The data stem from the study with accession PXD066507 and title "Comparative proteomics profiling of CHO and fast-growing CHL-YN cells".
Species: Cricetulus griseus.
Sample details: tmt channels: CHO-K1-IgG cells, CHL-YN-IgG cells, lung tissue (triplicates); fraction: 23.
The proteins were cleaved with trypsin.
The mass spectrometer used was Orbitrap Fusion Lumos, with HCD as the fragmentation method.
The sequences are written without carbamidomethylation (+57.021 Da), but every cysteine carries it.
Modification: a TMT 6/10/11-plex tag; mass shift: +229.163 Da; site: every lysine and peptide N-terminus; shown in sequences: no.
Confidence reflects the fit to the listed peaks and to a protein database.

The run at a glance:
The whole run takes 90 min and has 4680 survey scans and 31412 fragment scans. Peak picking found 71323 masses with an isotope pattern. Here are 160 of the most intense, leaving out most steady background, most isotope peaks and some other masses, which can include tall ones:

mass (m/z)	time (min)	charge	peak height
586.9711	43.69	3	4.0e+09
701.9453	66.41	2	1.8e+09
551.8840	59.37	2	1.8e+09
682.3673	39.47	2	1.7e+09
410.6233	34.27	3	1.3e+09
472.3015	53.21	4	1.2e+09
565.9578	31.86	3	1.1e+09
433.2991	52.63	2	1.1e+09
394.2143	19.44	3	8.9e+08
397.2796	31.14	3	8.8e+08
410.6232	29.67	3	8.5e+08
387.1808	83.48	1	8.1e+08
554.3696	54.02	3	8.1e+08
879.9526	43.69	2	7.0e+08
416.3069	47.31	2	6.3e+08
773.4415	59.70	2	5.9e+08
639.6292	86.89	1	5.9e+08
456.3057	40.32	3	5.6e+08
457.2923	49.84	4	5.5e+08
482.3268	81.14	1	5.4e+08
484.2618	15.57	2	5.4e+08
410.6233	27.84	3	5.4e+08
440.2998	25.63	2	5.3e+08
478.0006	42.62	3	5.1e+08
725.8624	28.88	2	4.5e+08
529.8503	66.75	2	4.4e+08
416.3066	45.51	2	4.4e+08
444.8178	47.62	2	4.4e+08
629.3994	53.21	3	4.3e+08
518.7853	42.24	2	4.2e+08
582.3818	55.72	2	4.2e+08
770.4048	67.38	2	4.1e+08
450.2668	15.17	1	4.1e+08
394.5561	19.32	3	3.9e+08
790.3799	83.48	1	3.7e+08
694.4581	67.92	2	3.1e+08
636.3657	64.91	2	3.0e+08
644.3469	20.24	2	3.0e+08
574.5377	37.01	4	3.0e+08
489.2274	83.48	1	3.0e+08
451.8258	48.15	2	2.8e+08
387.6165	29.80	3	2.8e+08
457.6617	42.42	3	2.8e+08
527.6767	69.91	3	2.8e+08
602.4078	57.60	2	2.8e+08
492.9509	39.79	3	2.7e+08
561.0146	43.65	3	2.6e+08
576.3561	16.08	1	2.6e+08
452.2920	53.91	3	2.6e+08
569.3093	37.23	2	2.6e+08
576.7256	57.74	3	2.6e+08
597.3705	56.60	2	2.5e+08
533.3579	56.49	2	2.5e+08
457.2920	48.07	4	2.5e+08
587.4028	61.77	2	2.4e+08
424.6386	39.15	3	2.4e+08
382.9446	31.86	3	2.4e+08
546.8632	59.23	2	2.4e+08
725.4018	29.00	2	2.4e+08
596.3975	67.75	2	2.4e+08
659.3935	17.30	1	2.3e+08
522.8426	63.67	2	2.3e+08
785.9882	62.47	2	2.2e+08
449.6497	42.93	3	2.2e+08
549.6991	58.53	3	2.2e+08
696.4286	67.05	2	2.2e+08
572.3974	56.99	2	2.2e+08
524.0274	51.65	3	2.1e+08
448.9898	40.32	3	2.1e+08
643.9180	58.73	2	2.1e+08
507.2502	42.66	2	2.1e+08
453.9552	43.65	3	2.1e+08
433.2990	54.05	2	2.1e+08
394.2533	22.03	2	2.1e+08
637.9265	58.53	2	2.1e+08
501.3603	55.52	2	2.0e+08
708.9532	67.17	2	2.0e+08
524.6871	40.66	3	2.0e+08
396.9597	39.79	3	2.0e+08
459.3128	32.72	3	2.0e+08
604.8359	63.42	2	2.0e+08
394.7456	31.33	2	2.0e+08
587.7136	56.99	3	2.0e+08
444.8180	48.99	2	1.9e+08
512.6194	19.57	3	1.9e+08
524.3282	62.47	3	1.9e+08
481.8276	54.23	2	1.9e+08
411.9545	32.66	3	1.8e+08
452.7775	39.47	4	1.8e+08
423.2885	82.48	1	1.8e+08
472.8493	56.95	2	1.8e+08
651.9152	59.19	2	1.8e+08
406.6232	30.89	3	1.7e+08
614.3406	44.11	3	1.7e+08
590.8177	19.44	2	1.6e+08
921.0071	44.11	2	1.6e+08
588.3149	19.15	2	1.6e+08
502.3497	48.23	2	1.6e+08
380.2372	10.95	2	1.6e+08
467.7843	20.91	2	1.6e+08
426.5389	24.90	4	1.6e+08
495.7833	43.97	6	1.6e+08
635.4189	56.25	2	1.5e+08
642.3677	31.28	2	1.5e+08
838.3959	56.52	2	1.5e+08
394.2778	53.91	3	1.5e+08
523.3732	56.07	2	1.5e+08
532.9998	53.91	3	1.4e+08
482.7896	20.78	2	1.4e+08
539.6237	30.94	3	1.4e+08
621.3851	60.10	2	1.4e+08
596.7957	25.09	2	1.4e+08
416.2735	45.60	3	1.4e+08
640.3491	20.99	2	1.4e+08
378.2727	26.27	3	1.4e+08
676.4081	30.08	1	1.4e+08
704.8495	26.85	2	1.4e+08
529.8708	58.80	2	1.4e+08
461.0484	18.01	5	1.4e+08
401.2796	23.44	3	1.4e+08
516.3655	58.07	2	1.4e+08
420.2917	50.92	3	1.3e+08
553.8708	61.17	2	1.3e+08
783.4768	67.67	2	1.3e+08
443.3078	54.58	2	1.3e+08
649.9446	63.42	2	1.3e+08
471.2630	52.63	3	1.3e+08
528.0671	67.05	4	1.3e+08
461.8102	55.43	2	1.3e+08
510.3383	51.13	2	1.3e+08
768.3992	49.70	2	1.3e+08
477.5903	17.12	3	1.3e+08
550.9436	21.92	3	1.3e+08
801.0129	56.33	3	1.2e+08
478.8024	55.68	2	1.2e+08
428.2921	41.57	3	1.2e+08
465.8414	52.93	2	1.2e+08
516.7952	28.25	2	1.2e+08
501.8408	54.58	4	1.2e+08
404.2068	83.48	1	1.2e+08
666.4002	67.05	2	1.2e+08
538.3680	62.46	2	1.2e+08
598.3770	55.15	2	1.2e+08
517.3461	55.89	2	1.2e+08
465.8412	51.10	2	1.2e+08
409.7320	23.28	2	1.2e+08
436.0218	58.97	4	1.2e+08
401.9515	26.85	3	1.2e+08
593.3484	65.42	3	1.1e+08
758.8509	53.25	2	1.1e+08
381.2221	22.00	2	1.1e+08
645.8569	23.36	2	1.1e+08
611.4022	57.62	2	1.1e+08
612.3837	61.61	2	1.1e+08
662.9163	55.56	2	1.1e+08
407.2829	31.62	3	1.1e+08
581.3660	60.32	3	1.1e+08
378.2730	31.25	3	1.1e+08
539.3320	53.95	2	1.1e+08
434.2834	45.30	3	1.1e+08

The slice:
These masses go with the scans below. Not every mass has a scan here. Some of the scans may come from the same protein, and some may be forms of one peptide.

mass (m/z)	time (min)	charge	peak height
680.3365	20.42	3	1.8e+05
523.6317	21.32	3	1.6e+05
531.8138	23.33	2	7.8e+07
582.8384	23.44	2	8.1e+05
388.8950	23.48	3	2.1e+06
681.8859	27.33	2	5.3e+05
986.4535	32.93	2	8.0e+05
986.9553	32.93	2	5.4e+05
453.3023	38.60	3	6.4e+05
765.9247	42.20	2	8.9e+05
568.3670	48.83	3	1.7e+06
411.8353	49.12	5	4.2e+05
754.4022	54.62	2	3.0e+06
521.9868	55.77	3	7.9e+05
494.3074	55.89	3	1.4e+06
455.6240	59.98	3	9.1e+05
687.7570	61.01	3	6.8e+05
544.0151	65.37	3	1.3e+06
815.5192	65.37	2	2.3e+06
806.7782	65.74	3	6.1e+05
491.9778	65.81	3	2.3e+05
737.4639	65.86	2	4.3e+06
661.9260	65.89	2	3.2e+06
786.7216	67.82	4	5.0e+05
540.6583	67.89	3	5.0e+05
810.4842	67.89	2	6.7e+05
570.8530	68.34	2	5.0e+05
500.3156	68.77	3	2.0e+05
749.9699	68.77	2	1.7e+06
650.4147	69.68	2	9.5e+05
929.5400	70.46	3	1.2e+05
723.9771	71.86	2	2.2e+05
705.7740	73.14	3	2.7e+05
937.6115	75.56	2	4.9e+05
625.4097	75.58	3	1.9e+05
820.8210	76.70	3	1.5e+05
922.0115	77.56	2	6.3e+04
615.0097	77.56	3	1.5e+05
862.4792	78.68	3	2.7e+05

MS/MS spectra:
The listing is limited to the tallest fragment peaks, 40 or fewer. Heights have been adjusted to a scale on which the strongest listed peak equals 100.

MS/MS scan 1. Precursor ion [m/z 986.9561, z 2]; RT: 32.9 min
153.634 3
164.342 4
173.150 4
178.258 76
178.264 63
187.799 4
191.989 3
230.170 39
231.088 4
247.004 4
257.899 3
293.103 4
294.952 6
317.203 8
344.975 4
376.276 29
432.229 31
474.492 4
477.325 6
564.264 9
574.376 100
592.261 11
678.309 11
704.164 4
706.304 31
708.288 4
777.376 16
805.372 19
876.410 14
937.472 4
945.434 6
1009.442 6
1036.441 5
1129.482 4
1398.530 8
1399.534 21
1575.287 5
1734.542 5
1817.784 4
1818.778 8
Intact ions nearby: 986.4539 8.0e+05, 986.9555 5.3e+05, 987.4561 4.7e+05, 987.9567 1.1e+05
Assignments:
ion	m/z
cleaved tag	230.170
b1	317.203
y1	376.276
b2	432.229
y2	477.325
a3	564.264
y3	574.376
b3	592.261
a4	678.309
b4	706.304
a5	777.376
b5	805.372
b6	876.410
b7	1036.441
b10	1398.530
b10 isotope	1399.534
Peptide call: SDCNVACSCDPTK at M+1, firm, 99%
Protein: Kinesin family member 4 (Kif4a, A0A8C2ME11)

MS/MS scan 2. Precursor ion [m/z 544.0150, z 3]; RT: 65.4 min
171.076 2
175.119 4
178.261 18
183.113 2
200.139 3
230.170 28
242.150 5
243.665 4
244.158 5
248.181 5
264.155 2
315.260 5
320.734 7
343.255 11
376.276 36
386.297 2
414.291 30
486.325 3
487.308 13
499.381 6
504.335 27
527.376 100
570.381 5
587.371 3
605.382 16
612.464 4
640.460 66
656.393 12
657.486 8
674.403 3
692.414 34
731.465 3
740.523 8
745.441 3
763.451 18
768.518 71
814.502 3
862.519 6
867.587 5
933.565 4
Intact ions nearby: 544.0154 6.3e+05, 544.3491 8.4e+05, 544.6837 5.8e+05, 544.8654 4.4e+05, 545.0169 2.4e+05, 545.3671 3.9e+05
Assignments:
ion	m/z
cleaved tag	230.170
int. LQ	242.150
y2-NH3++	244.158
a1	315.260
b1	343.255
y1	376.276
a2	386.297
b2	414.291
y2-H2O	486.325
y2-NH3	487.308
a3	499.381
y2	504.335
b3	527.376
y3-H2O	587.371
y3	605.382
a4	612.464
b4	640.460
y4-H2O	674.403
y4	692.414
a5	740.523
y5-H2O	745.441
y5	763.451
b5	768.518
y6	862.519
b6	867.587
Peptide call: LALLQVASTQK, firm, 99%
Protein: Kinesin family member 4 (Kif4a, A0A8C2ME11)

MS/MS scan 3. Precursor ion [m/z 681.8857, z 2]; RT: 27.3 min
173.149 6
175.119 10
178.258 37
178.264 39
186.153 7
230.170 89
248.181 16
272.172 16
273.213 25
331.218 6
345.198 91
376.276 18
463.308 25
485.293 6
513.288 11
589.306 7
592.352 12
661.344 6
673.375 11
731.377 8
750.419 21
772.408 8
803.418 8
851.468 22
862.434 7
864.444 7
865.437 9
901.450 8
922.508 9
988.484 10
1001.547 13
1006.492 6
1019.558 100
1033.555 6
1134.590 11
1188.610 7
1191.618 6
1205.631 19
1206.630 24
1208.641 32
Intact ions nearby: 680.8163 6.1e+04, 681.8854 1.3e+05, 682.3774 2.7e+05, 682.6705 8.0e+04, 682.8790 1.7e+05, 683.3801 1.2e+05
Assignments:
ion	m/z
cleaved tag	230.170
b1	331.218
y1	376.276
b3	589.306
precursor-NH3++	673.375
b5	731.377
Peptide call: TEEAAAANK, good, 90%
Protein: Kinesin family member 4 (Kif4a, A0A8C2ME11)

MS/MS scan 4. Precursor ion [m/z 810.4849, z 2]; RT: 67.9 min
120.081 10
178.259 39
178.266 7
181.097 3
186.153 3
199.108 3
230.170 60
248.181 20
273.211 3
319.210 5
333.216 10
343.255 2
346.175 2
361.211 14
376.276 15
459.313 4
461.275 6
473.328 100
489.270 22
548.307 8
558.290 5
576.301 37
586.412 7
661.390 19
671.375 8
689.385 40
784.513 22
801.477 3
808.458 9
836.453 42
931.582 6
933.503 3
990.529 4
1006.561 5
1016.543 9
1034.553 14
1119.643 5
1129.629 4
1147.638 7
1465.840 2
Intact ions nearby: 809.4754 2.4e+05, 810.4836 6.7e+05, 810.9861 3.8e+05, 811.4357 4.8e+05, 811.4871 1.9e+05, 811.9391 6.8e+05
Assignments:
ion	m/z
F immonium	120.081
int. PT-H2O	181.097
int. PT	199.108
cleaved tag	230.170
a1	333.216
int. FPT	346.175
b1	361.211
y1	376.276
a2	461.275
y2	473.328
b2	489.270
a3	548.307
b3-H2O	558.290
b3	576.301
y3	586.412
a4	661.390
b4-H2O	671.375
b4	689.385
y5	784.513
precursor-H2O++	801.477
a5	808.458
b5	836.453
y6	931.582
b6	933.503
a7	1006.561
b7-H2O	1016.543
b7	1034.553
a8	1119.643
b8-H2O	1129.629
b8	1147.638
Peptide call: MQSIFPTIPK, firm, 99%
Protein: Transmembrane protein 242 (Tmem242, A0A9J7JF17)

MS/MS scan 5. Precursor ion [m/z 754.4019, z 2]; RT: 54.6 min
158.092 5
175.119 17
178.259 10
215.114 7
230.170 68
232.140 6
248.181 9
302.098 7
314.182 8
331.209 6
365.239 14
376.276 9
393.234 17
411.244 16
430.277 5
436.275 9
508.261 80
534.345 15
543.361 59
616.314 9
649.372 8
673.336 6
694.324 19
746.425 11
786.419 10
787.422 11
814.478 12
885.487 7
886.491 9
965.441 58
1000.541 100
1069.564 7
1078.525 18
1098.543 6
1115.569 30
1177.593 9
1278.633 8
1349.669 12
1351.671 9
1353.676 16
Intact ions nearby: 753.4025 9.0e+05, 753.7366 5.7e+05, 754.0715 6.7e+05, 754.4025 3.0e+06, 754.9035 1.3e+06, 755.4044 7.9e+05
Assignments:
ion	m/z
y1-NH3	158.092
y1	175.119
y2-NH3	215.114
cleaved tag	230.170
y2	232.140
int. N(deam)GE	302.098
y3-NH3	314.182
y3	331.209
a1	365.239
b1	393.234
y4	430.277
b2	508.261
y5	543.361
b4	694.324
y8	814.478
b7	965.441
y10	1000.541
b8	1078.525
y11-NH3	1098.543
y11	1115.569
b9	1177.593
Peptide call: YN(deam)GEVGDIVVGR, firm, 99%
Protein: Exosome complex component RRP4 (Exosc2, A0A8C2M4Y0)

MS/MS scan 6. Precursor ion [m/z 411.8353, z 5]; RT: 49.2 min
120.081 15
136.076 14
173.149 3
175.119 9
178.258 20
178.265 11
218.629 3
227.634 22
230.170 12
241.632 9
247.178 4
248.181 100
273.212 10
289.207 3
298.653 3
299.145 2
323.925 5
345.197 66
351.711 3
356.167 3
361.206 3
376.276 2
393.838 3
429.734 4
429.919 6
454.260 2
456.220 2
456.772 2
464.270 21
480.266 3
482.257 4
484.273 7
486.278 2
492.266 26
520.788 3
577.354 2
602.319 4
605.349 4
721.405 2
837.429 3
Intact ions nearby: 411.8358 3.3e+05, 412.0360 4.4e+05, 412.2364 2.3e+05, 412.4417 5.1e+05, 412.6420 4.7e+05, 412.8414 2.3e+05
Assignments: no ion series assigned
Peptide call: no reliable match

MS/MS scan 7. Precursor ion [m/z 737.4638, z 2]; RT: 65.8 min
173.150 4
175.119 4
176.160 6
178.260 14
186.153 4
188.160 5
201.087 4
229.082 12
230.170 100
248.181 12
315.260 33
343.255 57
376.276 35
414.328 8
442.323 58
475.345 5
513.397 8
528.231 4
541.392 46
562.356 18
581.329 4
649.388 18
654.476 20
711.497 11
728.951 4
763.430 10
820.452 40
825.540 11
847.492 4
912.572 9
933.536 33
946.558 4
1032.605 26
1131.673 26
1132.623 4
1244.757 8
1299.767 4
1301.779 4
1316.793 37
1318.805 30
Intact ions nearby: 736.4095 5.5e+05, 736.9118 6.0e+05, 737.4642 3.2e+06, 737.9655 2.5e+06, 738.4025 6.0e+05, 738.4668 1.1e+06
Assignments:
ion	m/z
cleaved tag	230.170
a1	315.260
b1	343.255
y1	376.276
a2	414.328
b2	442.323
a3	513.397
b3	541.392
y2	562.356
y3	649.388
b4	654.476
b5	711.497
precursor-NH3++	728.951
y4	763.430
y5	820.452
b6	825.540
b7	912.572
y6	933.536
y7	1032.605
y8	1131.673
Peptide call: IVVLGNSWK, firm, 99%
Protein: SEC14-like protein 3 (H671_1g2878, G3I146)

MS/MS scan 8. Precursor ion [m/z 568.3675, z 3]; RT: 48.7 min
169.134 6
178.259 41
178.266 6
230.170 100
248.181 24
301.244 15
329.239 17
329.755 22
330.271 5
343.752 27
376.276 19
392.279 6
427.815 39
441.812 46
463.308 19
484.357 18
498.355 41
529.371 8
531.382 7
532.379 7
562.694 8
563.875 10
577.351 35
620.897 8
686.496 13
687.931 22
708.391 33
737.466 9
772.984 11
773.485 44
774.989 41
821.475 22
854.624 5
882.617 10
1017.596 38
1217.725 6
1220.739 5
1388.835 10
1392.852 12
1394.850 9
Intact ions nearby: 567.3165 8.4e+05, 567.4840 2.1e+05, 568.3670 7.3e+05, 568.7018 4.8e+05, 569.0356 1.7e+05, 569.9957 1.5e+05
Assignments:
ion	m/z
cleaved tag	230.170
a1	301.244
b1	329.239
b2++	343.752
y1	376.276
b3++	392.279
b4++	441.812
y2	463.308
b5++	498.355
precursor-NH3+++	562.694
b6++	563.875
y3	577.351
b7++	620.897
b2	686.496
y8++	687.931
y4	708.391
y5	821.475
a4	854.624
b4	882.617
y7	1017.596
Peptide call: VKPVLMNSK, firm, 99%
Protein: Epidermal growth factor receptor substrate 15-like 1 (Eps15l1, A0A8C2QHV9)

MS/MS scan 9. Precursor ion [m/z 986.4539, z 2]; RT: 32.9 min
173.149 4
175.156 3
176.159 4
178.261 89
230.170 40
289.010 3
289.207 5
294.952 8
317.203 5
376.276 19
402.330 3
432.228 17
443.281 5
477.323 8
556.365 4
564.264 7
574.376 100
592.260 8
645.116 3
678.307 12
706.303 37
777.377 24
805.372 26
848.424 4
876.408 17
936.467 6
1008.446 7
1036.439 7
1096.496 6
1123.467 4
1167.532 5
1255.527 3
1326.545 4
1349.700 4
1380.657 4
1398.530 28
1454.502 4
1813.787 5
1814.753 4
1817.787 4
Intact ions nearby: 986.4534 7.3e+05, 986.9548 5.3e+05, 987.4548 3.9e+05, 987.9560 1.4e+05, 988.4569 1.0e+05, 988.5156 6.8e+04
Assignments:
ion	m/z
cleaved tag	230.170
a1	289.207
b1	317.203
y1	376.276
b2	432.228
y2	477.323
y3-H2O	556.365
a3	564.264
y3	574.376
b3	592.260
a4	678.307
b4	706.303
a5	777.377
b5	805.372
b6	876.408
y6	936.467
a7	1008.446
b7	1036.439
y7	1096.496
b8	1123.467
y8	1167.532
y10	1380.657
b10	1398.530
Peptide call: SDCNVACSCDPTK, firm, 99%
Protein: Kinesin family member 4 (Kif4a, A0A8C2ME11)

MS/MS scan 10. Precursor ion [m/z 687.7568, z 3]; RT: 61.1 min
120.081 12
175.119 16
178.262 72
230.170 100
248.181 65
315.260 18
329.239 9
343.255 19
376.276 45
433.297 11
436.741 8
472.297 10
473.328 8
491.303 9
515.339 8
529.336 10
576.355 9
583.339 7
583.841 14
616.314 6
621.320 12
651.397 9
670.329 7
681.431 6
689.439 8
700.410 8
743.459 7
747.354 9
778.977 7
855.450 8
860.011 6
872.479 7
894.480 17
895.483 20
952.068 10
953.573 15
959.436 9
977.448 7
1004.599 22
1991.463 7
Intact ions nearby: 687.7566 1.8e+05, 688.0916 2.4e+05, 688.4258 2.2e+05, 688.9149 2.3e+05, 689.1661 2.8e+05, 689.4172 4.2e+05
Assignments:
ion	m/z
F immonium	120.081
cleaved tag	230.170
a1	315.260
b1	343.255
b2	472.297
b5++	529.336
y3	576.355
b7++	651.397
y8++	681.431
y4	689.439
b4	700.410
b9++	743.459
b10++	778.977
y11++	860.011
y7	1004.599
Peptide call: IEVEKPFAIAKE, firm, 99%
Protein: Peptidyl-prolyl cis-trans isomerase (Ppib, G3H533)

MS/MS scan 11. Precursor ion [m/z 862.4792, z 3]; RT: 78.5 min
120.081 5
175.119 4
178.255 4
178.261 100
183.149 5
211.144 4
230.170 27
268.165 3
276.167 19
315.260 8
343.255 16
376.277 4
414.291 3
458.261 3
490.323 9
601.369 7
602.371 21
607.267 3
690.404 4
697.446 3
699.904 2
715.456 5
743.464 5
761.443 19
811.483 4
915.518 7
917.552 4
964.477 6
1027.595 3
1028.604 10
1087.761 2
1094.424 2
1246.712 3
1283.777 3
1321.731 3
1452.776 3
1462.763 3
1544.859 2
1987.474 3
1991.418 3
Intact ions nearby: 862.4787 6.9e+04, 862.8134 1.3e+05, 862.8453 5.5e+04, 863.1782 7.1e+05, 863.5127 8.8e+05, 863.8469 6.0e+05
Assignments:
ion	m/z
F immonium	120.081
y1	175.119
cleaved tag	230.170
y2	276.167
a1	315.260
b1	343.255
b2	490.323
y5	607.267
b5	743.464
b10++	811.483
y8	964.477
y9	1321.731
y10	1452.776
Peptide call: LFPVGYNLMKPFLSEDTR, firm, 99%
Protein: SEC14-like protein 3 (H671_1g2878, G3I146)
Apparently also in the isolation window: VM(ox)TIAPGLFATPLLTTLPEK (3+), giving y1 376.277, y3 602.371, b4 690.404, y4 715.456, b5 761.443, b7 915.518, y6 917.552, b8 1028.604, b10 1246.712

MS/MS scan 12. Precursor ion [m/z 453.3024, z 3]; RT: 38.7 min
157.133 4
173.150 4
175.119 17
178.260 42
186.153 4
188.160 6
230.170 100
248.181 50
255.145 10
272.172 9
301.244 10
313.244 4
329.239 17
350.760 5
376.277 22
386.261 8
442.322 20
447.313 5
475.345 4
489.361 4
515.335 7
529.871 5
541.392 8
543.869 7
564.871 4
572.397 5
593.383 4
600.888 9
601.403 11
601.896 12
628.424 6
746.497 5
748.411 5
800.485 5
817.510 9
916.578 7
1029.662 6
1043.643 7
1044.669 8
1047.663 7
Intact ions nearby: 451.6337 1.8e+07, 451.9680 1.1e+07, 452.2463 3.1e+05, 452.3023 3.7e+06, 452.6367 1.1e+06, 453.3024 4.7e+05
Assignments:
ion	m/z
y1	175.119
cleaved tag	230.170
y2-NH3	255.145
y2	272.172
a1	301.244
b1	329.239
b2	442.322
y7++	515.335
b3	541.392
b6++	543.869
b4	628.424
y5-NH3	800.485
y5	817.510
y6	916.578
y7	1029.662
Peptide call: VLVSTKPR, firm, 99%
Protein: Phosphatidylinositol 3,4,5-trisphosphate-dependent Rac exchanger 2 protein (Prex2, A0A8C2M1G1)

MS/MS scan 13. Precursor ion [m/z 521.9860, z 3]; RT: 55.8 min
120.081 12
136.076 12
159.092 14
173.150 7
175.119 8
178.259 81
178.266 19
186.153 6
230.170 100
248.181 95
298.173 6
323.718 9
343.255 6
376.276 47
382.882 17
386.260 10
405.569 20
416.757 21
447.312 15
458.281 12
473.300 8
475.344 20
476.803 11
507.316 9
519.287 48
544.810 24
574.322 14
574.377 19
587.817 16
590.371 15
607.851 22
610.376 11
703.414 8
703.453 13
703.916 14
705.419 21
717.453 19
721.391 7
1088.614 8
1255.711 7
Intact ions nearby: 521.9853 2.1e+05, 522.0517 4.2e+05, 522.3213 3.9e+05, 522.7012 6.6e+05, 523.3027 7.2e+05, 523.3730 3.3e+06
Assignments:
ion	m/z
F immonium	120.081
cleaved tag	230.170
y1	376.276
b3	574.322
y3	574.377
b4	721.391
Peptide call: AICFLRPTK, tentative, 60%
Protein: Vacuolar protein sorting-associated protein 45 (Vps45, G3H2U9), if the peptide is right

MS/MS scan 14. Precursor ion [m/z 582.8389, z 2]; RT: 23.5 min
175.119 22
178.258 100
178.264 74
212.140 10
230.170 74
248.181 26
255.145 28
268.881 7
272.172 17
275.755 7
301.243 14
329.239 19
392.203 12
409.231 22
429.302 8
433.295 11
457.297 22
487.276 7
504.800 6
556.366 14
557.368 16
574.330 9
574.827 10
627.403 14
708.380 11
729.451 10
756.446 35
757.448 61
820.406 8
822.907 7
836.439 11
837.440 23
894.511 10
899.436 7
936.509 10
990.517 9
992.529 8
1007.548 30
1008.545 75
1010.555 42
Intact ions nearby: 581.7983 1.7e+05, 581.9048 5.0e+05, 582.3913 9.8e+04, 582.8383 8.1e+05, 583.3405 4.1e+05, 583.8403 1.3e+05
Assignments:
ion	m/z
y1	175.119
cleaved tag	230.170
y2-NH3	255.145
y2	272.172
a1	301.243
b1	329.239
y3-NH3	392.203
y3	409.231
a2	429.302
b2	457.297
b3	556.366
precursor-NH3++	574.330
precursor-NH3++ isotope	574.827
b4	627.403
y6	708.380
b5	756.446
y7	836.439
Peptide call: VQVAEHPR, firm, 99%
Protein: N-acetylgalactosamine kinase (H671_6g15682, A0A061I297)

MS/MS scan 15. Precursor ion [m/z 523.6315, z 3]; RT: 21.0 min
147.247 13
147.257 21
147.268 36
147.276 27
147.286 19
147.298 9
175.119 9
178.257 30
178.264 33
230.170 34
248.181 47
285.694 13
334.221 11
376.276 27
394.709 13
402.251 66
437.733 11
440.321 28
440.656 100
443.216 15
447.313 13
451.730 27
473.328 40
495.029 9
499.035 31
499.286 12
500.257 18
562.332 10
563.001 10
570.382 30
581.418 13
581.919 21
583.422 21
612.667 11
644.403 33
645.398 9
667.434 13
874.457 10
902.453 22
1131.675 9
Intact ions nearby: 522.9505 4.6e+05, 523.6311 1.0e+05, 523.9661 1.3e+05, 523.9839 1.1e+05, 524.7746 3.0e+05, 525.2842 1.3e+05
Assignments:
ion	m/z
cleaved tag	230.170
y3++	285.694
y4++	334.221
y1	376.276
b5++	394.709
b6-NH3++	443.216
b6++	451.730
y2	473.328
b7++	500.257
y3	570.382
y4	667.434
a6	874.457
b6	902.453
Peptide call: RESGENPPPK, firm, 99%
Protein: Kinesin family member 4 (Kif4a, A0A8C2ME11)

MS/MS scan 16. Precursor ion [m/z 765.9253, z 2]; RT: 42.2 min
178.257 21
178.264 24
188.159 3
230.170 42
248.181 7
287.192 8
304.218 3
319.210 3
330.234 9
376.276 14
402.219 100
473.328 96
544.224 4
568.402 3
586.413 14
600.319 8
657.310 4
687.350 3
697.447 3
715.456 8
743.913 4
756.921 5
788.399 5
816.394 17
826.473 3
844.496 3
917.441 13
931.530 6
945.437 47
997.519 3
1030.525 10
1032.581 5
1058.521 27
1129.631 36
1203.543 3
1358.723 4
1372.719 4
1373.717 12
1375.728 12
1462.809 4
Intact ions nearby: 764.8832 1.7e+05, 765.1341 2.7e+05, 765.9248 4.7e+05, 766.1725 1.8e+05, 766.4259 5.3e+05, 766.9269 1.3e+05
Assignments:
ion	m/z
cleaved tag	230.170
b1	287.192
y1	376.276
b2	402.219
y2	473.328
int. PTSEE	544.224
y3-H2O	568.402
y3	586.413
b4	600.319
int. PTSEEL	657.310
b5	687.350
y4-H2O	697.447
y4	715.456
precursor-H2O++	756.921
a6	788.399
b6	816.394
y5	844.496
a7	917.441
y6	931.530
b7	945.437
a8	1030.525
y7	1032.581
b8	1058.521
y8	1129.631
Peptide call: GDPTSEELPK, firm, 99%
Protein: Tumor necrosis factor alpha-induced protein 3 (Tnfaip3, A0A9J7FEC0)

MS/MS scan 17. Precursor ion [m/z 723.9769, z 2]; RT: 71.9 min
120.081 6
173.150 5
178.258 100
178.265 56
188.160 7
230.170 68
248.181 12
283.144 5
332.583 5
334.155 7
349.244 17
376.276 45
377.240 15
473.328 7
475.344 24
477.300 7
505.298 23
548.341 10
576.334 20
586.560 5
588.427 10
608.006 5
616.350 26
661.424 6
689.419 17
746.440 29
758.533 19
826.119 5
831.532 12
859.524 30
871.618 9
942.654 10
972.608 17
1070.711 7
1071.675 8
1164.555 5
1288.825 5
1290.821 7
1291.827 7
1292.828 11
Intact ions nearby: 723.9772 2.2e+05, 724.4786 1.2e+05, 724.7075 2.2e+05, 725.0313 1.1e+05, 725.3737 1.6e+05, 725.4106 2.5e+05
Assignments:
ion	m/z
F immonium	120.081
cleaved tag	230.170
a1	349.244
y1	376.276
b1	377.240
y2	475.344
a2	477.300
b2	505.298
a3	548.341
b3	576.334
y3	588.427
a4	661.424
b4	689.419
b5	746.440
y5	758.533
a6	831.532
b6	859.524
y6	871.618
y7	942.654
b7	972.608
y8	1070.711
b8	1071.675
Peptide call: FQALGLIVK, firm, 99%
Protein: Activating signal cointegrator 1 complex subunit 1 (Ascc1, A0A9J7F137)

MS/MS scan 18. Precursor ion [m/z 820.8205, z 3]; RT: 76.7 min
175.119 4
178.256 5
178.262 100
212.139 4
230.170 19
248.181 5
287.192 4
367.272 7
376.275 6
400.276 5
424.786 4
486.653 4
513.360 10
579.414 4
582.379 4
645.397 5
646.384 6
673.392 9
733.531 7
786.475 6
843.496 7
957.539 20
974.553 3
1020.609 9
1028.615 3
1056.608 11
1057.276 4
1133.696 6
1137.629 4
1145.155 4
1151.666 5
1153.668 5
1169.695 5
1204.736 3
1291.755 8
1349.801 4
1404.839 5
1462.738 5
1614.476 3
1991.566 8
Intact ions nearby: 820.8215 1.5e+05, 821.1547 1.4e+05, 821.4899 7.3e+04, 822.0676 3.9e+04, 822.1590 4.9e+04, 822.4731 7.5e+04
Assignments:
ion	m/z
cleaved tag	230.170
b1	287.192
y2++	367.272
y1	376.275
b2	400.276
y3++	424.786
b3	513.360
a4	645.397
y8++	646.384
b4	673.392
y2	733.531
b5	786.475
b6	843.496
b7	957.539
y14++	974.553
y5	1020.609
a8	1028.615
b8	1056.608
y6	1133.696
b9	1169.695
y7	1204.736
y8	1291.755
y9	1404.839
Peptide call: GLLCLGNVISALGDDKK, firm, 99%
Protein: Kinesin family member 4 (Kif4a, A0A8C2ME11)

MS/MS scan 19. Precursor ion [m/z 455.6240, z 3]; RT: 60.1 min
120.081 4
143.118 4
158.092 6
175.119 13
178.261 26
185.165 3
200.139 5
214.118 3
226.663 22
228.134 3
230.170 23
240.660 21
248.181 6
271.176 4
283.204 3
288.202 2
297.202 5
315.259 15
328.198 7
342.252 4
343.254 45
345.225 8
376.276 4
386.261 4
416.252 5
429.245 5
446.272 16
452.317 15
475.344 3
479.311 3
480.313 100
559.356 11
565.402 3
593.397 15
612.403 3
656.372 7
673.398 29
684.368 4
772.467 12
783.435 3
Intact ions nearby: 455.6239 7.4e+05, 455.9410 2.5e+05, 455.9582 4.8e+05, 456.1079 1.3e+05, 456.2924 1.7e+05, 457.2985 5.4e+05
Assignments:
ion	m/z
y1-NH3	158.092
y1	175.119
int. NL-CO	200.139
int. VN	214.118
int. NL	228.134
cleaved tag	230.170
b2++	240.660
y2-NH3	271.176
y2	288.202
b3++	297.202
a1	315.259
y3-NH3	328.198
b1	343.254
y3	345.225
y4-NH3	429.245
y4	446.272
a2	452.317
b2	480.313
y5	559.356
a3	565.402
b3	593.397
y6-NH3	656.372
y6	673.398
y7	772.467
Peptide call: IHLVNLTGLR, firm, 99%
Protein: DNA-directed RNA polymerase (I79_009193, G3HF40)

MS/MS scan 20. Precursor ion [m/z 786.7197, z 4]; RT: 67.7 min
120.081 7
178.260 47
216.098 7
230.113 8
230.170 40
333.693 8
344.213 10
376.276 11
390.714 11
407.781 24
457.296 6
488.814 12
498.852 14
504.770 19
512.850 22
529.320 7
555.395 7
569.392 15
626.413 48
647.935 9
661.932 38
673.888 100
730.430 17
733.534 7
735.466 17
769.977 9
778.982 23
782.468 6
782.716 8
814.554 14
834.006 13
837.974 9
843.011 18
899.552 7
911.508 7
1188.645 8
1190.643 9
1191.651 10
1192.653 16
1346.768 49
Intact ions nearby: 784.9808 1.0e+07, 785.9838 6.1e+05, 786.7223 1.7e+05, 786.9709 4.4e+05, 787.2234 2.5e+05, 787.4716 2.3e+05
Assignments:
ion	m/z
F immonium	120.081
int. SQ	216.098
cleaved tag	230.170
b1	344.213
y1	376.276
b3++	407.781
b2	457.296
y4++	488.814
b5++	512.850
b6++	569.392
b7++	626.413
b8++	661.932
y8++	673.888
y9++	730.430
y2	733.534
b9++	735.466
b10-H2O++	769.977
b10++	778.982
precursor-NH3++++	782.468
precursor-NH3++++ isotope	782.716
b3	814.554
b11-H2O++	834.006
y11++	837.974
b11++	843.011
b12++	899.552
y12++	911.508
y8	1346.768
Peptide call: NIKPLLNAFSQLPGSENEKK, firm, 99%
Protein: THO complex subunit 1 (H671_2g6398, A0A061IE71)

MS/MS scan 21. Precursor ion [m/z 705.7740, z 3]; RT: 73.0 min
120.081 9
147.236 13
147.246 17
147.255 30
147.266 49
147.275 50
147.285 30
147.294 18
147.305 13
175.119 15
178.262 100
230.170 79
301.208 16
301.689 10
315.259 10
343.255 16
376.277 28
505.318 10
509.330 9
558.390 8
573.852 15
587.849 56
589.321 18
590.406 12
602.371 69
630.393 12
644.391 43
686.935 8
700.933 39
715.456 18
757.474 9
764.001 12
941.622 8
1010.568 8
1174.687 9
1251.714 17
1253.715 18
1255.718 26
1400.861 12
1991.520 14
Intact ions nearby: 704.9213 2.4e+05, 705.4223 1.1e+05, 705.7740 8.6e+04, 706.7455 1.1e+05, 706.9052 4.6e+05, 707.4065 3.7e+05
Assignments:
ion	m/z
cleaved tag	230.170
y3++	301.689
a1	315.259
b1	343.255
y1	376.277
y2	505.318
b6++	587.849
b3	589.321
y3	602.371
b7++	644.391
b8++	700.933
y4	715.456
b9++	757.474
y9++	764.001
y6	941.622
b6	1174.687
b8	1400.861
Peptide call: LMDKVELLLPEK, firm, 99%
Protein: Mitochondrial pyruvate carrier (Mpc2, A0A9J7JRV3)

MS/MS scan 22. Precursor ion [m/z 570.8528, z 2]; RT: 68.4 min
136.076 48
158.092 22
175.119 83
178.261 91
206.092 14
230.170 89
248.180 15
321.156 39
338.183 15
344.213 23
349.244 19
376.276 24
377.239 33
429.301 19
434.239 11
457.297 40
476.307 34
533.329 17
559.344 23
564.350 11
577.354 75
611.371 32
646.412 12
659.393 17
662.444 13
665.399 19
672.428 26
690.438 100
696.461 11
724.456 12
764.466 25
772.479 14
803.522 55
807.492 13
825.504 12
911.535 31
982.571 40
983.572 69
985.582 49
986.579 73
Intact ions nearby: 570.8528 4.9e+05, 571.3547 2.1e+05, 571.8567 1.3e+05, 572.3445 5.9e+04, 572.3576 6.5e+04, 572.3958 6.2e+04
Assignments:
ion	m/z
Y immonium	136.076
y1-NH3	158.092
y1	175.119
cleaved tag	230.170
y2-NH3	321.156
y2	338.183
a1	349.244
b1	377.239
y3-NH3	434.239
b2	476.307
b3-H2O	559.344
y4	564.350
b3	577.354
a4	662.444
y5	665.399
b4-H2O	672.428
b4	690.438
y6	764.466
b5	803.522
Peptide call: FVTLLYR, firm, 99%
Protein: Lysosomal acid phosphatase (Acp2, G3GYK2)

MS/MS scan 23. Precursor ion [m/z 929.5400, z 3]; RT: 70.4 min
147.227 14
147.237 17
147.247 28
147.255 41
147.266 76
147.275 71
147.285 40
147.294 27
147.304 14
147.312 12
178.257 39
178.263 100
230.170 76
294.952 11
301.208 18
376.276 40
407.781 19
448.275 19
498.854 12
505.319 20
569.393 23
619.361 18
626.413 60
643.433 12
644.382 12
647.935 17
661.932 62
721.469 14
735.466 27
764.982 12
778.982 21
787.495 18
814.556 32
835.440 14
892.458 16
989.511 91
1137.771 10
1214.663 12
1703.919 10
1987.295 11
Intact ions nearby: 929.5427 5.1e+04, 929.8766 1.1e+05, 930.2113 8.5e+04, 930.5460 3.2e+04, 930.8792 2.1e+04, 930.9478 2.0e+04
Against scan 20, this peptide measures about 357.25 Da lighter. Recurring here: that scan's b3, b3++, b6++, b7++, b8++, b9++, b10++ and y1. Moved by the same mass: that scan's y8 to 989.511 (y7 here).
Assignments:
ion	m/z
cleaved tag	230.170
y1	376.276
b3++	407.781
y2	505.319
b6++	569.393
y3	619.361
b7++	626.413
b8++	661.932
b9++	735.466
b10++	778.982
b3	814.556
y5	835.440
y6	892.458
y7	989.511
b6	1137.771
Peptide call: NIKPLLNAFSQLPGSENEK, firm, 99%
Protein: THO complex subunit 1 (H671_2g6398, A0A061IE71)

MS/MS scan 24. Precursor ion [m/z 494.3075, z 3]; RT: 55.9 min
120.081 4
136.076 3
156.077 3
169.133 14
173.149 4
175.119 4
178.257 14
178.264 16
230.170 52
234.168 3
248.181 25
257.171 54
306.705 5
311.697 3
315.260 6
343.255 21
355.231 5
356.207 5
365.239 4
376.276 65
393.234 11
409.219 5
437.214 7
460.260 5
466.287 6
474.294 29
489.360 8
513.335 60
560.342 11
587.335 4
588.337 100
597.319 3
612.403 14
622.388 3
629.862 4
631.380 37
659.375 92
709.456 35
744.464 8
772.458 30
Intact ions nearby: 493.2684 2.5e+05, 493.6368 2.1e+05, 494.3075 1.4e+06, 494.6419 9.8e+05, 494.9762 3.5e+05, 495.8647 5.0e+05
Assignments:
ion	m/z
cleaved tag	230.170
y2++	257.171
y3++	306.705
a1	315.260
b1	343.255
y4++	355.231
y1	376.276
b2	474.294
y2	513.335
a3	560.342
b3	588.337
y3	612.403
a4	631.380
b4	659.375
y4	709.456
a5	744.464
b5	772.458
Peptide call: LMNALPVHK, firm, 99%
Protein: Interferon-inducible GTPase 1-like protein (H671_2g6887, A0A061ICJ7)

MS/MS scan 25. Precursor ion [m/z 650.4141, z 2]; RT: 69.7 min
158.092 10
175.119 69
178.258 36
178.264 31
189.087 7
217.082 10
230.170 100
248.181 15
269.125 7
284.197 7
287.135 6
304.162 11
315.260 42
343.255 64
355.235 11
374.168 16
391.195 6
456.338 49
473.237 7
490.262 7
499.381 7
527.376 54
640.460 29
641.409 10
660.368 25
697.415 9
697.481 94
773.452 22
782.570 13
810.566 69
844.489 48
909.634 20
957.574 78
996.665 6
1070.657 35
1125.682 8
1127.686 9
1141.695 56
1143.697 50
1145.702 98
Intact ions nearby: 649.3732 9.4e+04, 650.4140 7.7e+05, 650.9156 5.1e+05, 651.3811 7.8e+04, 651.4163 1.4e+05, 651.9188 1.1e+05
Assignments:
ion	m/z
y1-NH3	158.092
y1	175.119
int. SE-CO	189.087
int. SE	217.082
cleaved tag	230.170
int. LGL	284.197
y2-NH3	287.135
y2	304.162
a1	315.260
b1	343.255
int. LALG	355.235
y3-NH3	374.168
y3	391.195
b2	456.338
y4-NH3	473.237
y4	490.262
a3	499.381
b3	527.376
b4	640.460
precursor-H2O++	641.409
y6	660.368
b5	697.481
y7	773.452
a6	782.570
b6	810.566
y8	844.489
b7	909.634
y9	957.574
b8	996.665
Peptide call: LLALGLVSER, firm, 99%
Protein: Protein timeless-like (I79_013483, G3HRN7)

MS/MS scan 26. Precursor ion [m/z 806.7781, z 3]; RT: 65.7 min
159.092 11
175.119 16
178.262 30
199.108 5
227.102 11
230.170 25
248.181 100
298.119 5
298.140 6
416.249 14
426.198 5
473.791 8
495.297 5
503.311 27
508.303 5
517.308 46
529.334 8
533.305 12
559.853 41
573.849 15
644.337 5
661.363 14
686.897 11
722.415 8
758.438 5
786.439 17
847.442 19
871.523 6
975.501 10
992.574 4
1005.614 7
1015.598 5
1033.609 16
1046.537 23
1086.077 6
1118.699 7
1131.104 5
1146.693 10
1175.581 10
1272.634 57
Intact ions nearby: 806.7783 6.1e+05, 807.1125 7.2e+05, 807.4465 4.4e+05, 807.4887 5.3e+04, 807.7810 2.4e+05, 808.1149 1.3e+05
Assignments: no ion series assigned
Peptide call: unidentified

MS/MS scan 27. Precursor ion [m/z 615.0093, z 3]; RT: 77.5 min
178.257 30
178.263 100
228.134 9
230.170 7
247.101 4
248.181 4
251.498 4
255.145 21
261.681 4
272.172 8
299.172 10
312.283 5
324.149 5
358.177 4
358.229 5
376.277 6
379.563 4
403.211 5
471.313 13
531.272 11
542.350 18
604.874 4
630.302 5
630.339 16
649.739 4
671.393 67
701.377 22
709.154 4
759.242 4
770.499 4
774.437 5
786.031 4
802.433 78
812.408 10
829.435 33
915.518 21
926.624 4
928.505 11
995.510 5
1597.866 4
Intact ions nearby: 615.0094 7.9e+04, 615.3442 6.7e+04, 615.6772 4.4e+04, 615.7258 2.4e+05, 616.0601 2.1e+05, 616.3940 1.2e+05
Assignments:
ion	m/z
int. VQ	228.134
cleaved tag	230.170
y2-NH3	255.145
y2	272.172
int. VQA	299.172
b1	358.229
y3	403.211
b2	471.313
y4	531.272
b3	542.350
y5	630.339
b4	671.393
y6	701.377
a5	774.437
b5	802.433
y7-NH3	812.408
y7	829.435
b6	915.518
y8	928.505
Peptide call: QLAEMLVQAVQMPR, firm, 99%
Protein: DNA-directed RNA polymerase (I79_009193, G3HF40)

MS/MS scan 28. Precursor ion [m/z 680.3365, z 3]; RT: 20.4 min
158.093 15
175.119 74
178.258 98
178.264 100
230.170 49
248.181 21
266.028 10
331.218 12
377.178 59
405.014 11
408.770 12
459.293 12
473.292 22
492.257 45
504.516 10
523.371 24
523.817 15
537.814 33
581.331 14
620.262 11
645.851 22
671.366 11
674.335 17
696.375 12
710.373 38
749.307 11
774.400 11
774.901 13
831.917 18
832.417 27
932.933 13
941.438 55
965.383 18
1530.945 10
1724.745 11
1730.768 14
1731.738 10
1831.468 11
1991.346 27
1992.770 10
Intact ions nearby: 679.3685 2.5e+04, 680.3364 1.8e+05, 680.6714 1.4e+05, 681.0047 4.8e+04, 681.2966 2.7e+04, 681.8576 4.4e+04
Assignments:
ion	m/z
y1-NH3	158.093
y1	175.119
cleaved tag	230.170
b1	331.218
y3	377.178
b3++	408.770
b4++	473.292
b5++	537.814
b6++	581.331
y5	620.262
b7++	645.851
precursor-H2O+++	674.335
b8++	710.373
y6	749.307
b9++	774.400
b9++ isotope	774.901
b10++	831.917
b10++ isotope	832.417
y8	965.383
Peptide call: TKQEESEEQDSDR, firm, 99%
Protein: Tyrosine-protein phosphatase non-receptor type (Ptpn21, G3HBF6)

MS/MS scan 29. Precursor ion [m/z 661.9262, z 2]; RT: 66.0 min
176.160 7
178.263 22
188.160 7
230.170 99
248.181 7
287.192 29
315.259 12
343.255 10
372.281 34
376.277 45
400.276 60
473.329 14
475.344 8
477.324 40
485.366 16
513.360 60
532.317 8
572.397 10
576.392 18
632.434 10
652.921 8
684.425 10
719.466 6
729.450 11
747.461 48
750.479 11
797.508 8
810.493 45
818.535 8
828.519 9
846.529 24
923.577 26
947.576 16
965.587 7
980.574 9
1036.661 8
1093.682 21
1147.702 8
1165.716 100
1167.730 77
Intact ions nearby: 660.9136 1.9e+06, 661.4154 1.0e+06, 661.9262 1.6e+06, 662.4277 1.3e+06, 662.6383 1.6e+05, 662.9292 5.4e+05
Assignments:
ion	m/z
cleaved tag	230.170
b1	287.192
a2	372.281
y1	376.277
b2	400.276
y2	477.324
a3	485.366
b3	513.360
y3	576.392
precursor-H2O++	652.921
a5	719.466
b5-H2O	729.450
b5	747.461
y5	810.493
a6	818.535
b6-H2O	828.519
b6	846.529
y6	923.577
b7	947.576
y7	1036.661
Peptide call: GLLFSVTK, firm, 98%
Protein: SEC14-like protein 3 (H671_1g2878, G3I146)

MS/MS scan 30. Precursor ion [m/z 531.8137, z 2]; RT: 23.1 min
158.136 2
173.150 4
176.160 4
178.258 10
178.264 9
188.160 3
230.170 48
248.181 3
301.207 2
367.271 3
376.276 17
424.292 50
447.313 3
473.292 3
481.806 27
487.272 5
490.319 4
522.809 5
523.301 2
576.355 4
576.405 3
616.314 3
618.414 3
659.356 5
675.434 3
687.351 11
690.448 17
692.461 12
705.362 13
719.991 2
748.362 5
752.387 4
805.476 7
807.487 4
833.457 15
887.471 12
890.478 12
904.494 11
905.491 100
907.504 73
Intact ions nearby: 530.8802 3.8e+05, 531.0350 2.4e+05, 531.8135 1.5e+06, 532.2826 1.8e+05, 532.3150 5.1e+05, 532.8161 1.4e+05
Assignments: no ion series assigned
Peptide call: unidentified

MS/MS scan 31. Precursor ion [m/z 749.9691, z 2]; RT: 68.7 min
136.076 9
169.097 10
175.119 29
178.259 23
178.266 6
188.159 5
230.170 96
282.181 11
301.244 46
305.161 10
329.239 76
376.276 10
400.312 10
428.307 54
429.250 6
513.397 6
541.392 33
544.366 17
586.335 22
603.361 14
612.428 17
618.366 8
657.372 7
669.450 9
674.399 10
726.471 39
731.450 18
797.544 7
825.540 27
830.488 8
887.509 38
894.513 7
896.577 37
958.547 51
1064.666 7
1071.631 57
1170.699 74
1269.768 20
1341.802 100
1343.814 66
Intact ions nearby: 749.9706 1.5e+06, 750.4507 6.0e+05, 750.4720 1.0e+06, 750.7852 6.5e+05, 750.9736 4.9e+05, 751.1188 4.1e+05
Assignments:
ion	m/z
int. AP	169.097
y1	175.119
cleaved tag	230.170
int. PAL	282.181
a1	301.244
y2-NH3	305.161
b1	329.239
a2	400.312
b2	428.307
int. PALF	429.250
a3	513.397
b3	541.392
y5-NH3	586.335
y5	603.361
b4	612.428
y6-NH3	657.372
b5	669.450
y6	674.399
b6	726.471
a7	797.544
b7	825.540
y8	830.488
y9	887.509
b8	896.577
y10	958.547
b10	1064.666
y11	1071.631
y12	1170.699
Peptide call: VVLAGGVAPALFR, firm, 99%
Protein: Fermitin family homolog 3 isoform X2 (Fermt3, A0A9J7GT86)

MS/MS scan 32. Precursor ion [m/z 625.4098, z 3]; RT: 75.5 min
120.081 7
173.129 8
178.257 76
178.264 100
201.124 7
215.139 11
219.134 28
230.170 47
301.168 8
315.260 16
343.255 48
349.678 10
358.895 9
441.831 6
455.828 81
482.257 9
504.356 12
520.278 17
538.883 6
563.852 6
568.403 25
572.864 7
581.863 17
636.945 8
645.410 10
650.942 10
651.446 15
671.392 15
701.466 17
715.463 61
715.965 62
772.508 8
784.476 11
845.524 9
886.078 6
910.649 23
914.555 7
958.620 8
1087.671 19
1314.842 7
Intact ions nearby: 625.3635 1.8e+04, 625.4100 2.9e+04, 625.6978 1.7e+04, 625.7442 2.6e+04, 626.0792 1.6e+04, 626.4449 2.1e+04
Assignments:
ion	m/z
y2-H2O	201.124
y2	219.134
cleaved tag	230.170
a1	315.260
b1	343.255
b4++	455.828
b5++	504.356
int. PPPVE	520.278
int. PLK	568.403
b8++	650.942
b8++ isotope	651.446
b9++	715.463
b9++ isotope	715.965
b4	910.649
Peptide call: IPLKPPPVELLTV, firm, 99%
Protein: Nucleoporin NUP42 (Nup42, A0A8C2ML28)

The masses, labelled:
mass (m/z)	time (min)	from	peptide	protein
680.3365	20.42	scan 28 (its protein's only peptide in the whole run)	TKQEESEEQDSDR	Ptpn21 (rests on one peptide)
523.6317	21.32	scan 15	RESGENPPPK	Kif4a
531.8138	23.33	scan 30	unlabelled	-
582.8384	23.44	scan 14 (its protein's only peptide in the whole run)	VQVAEHPR	N-acetylgalactosamine kinase (A0A061I297) (rests on one peptide)
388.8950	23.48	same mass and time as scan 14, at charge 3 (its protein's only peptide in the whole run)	VQVAEHPR	N-acetylgalactosamine kinase (A0A061I297) (rests on one peptide)
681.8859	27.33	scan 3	TEEAAAANK	Kif4a
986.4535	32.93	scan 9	SDCNVACSCDPTK	Kif4a
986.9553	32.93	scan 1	SDCNVACSCDPTK at M+1	Kif4a
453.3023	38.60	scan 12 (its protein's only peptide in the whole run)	VLVSTKPR	Prex2 (rests on one peptide)
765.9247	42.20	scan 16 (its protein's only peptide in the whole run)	GDPTSEELPK	Tnfaip3 (rests on one peptide)
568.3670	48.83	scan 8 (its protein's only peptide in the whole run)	VKPVLMNSK	Eps15l1 (rests on one peptide)
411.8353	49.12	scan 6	unlabelled	-
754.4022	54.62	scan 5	YN(deam)GEVGDIVVGR	Exosc2
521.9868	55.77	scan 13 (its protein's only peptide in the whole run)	AICFLRPTK (uncertain)	Vps45, if the peptide is right (rests on one peptide)
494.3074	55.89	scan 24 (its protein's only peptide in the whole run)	LMNALPVHK	Interferon-inducible GTPase 1-like protein (A0A061ICJ7) (rests on one peptide)
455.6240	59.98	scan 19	IHLVNLTGLR	DNA-directed RNA polymerase (G3HF40)
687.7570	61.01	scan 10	IEVEKPFAIAKE	Ppib
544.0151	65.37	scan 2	LALLQVASTQK	Kif4a
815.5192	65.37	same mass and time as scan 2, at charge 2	LALLQVASTQK	Kif4a
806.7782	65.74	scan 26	unlabelled	-
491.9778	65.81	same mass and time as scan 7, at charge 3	IVVLGNSWK	SEC14-like protein 3 (G3I146)
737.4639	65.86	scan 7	IVVLGNSWK	SEC14-like protein 3 (G3I146)
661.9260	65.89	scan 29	GLLFSVTK	SEC14-like protein 3 (G3I146)
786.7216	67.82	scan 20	NIKPLLNAFSQLPGSENEKK	THO complex subunit 1 (A0A061IE71)
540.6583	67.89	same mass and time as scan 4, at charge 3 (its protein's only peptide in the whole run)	MQSIFPTIPK	Tmem242 (rests on one peptide)
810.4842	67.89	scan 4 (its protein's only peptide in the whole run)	MQSIFPTIPK	Tmem242 (rests on one peptide)
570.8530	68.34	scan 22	FVTLLYR	Acp2
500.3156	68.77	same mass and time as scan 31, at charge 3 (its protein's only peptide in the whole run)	VVLAGGVAPALFR	Fermt3 (rests on one peptide)
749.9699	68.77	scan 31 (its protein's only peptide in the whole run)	VVLAGGVAPALFR	Fermt3 (rests on one peptide)
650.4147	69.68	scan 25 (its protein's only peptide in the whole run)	LLALGLVSER	Protein timeless-like (G3HRN7) (rests on one peptide)
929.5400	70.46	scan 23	NIKPLLNAFSQLPGSENEK	THO complex subunit 1 (A0A061IE71)
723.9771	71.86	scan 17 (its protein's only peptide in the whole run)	FQALGLIVK	Ascc1 (rests on one peptide)
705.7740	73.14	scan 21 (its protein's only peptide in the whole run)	LMDKVELLLPEK	Mpc2 (rests on one peptide)
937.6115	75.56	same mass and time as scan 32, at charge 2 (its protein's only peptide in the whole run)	IPLKPPPVELLTV	Nup42 (rests on one peptide)
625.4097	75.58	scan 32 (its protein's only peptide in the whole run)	IPLKPPPVELLTV	Nup42 (rests on one peptide)
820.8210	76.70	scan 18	GLLCLGNVISALGDDKK	Kif4a
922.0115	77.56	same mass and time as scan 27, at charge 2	QLAEMLVQAVQMPR	DNA-directed RNA polymerase (G3HF40)
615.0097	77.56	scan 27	QLAEMLVQAVQMPR	DNA-directed RNA polymerase (G3HF40)
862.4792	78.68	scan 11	LFPVGYNLMKPFLSEDTR	SEC14-like protein 3 (G3I146)

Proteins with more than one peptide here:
- Scans 1, 2, 3, 9, 15 and 18: 5 peptides of Kinesin family member 4 (Kif4a, A0A8C2ME11). These scans cover residues 267-283, 708-716, 789-798, 998-1008 and 1107-1119 of its 1231 residues.
- Scans 7, 11 and 29: 3 peptides of SEC14-like protein 3 (H671_1g2878, G3I146). These scans cover residues 129-136, 216-233 and 236-244 of its 419 residues.
- Scans 19 and 27: 2 peptides of DNA-directed RNA polymerase (I79_009193, G3HF40). These scans cover residues 546-559 and 811-820 of its 1232 residues.
- Scans 20 and 23: 2 peptides of THO complex subunit 1 (H671_2g6398, A0A061IE71). These scans cover residues 50-69 of its 680 residues.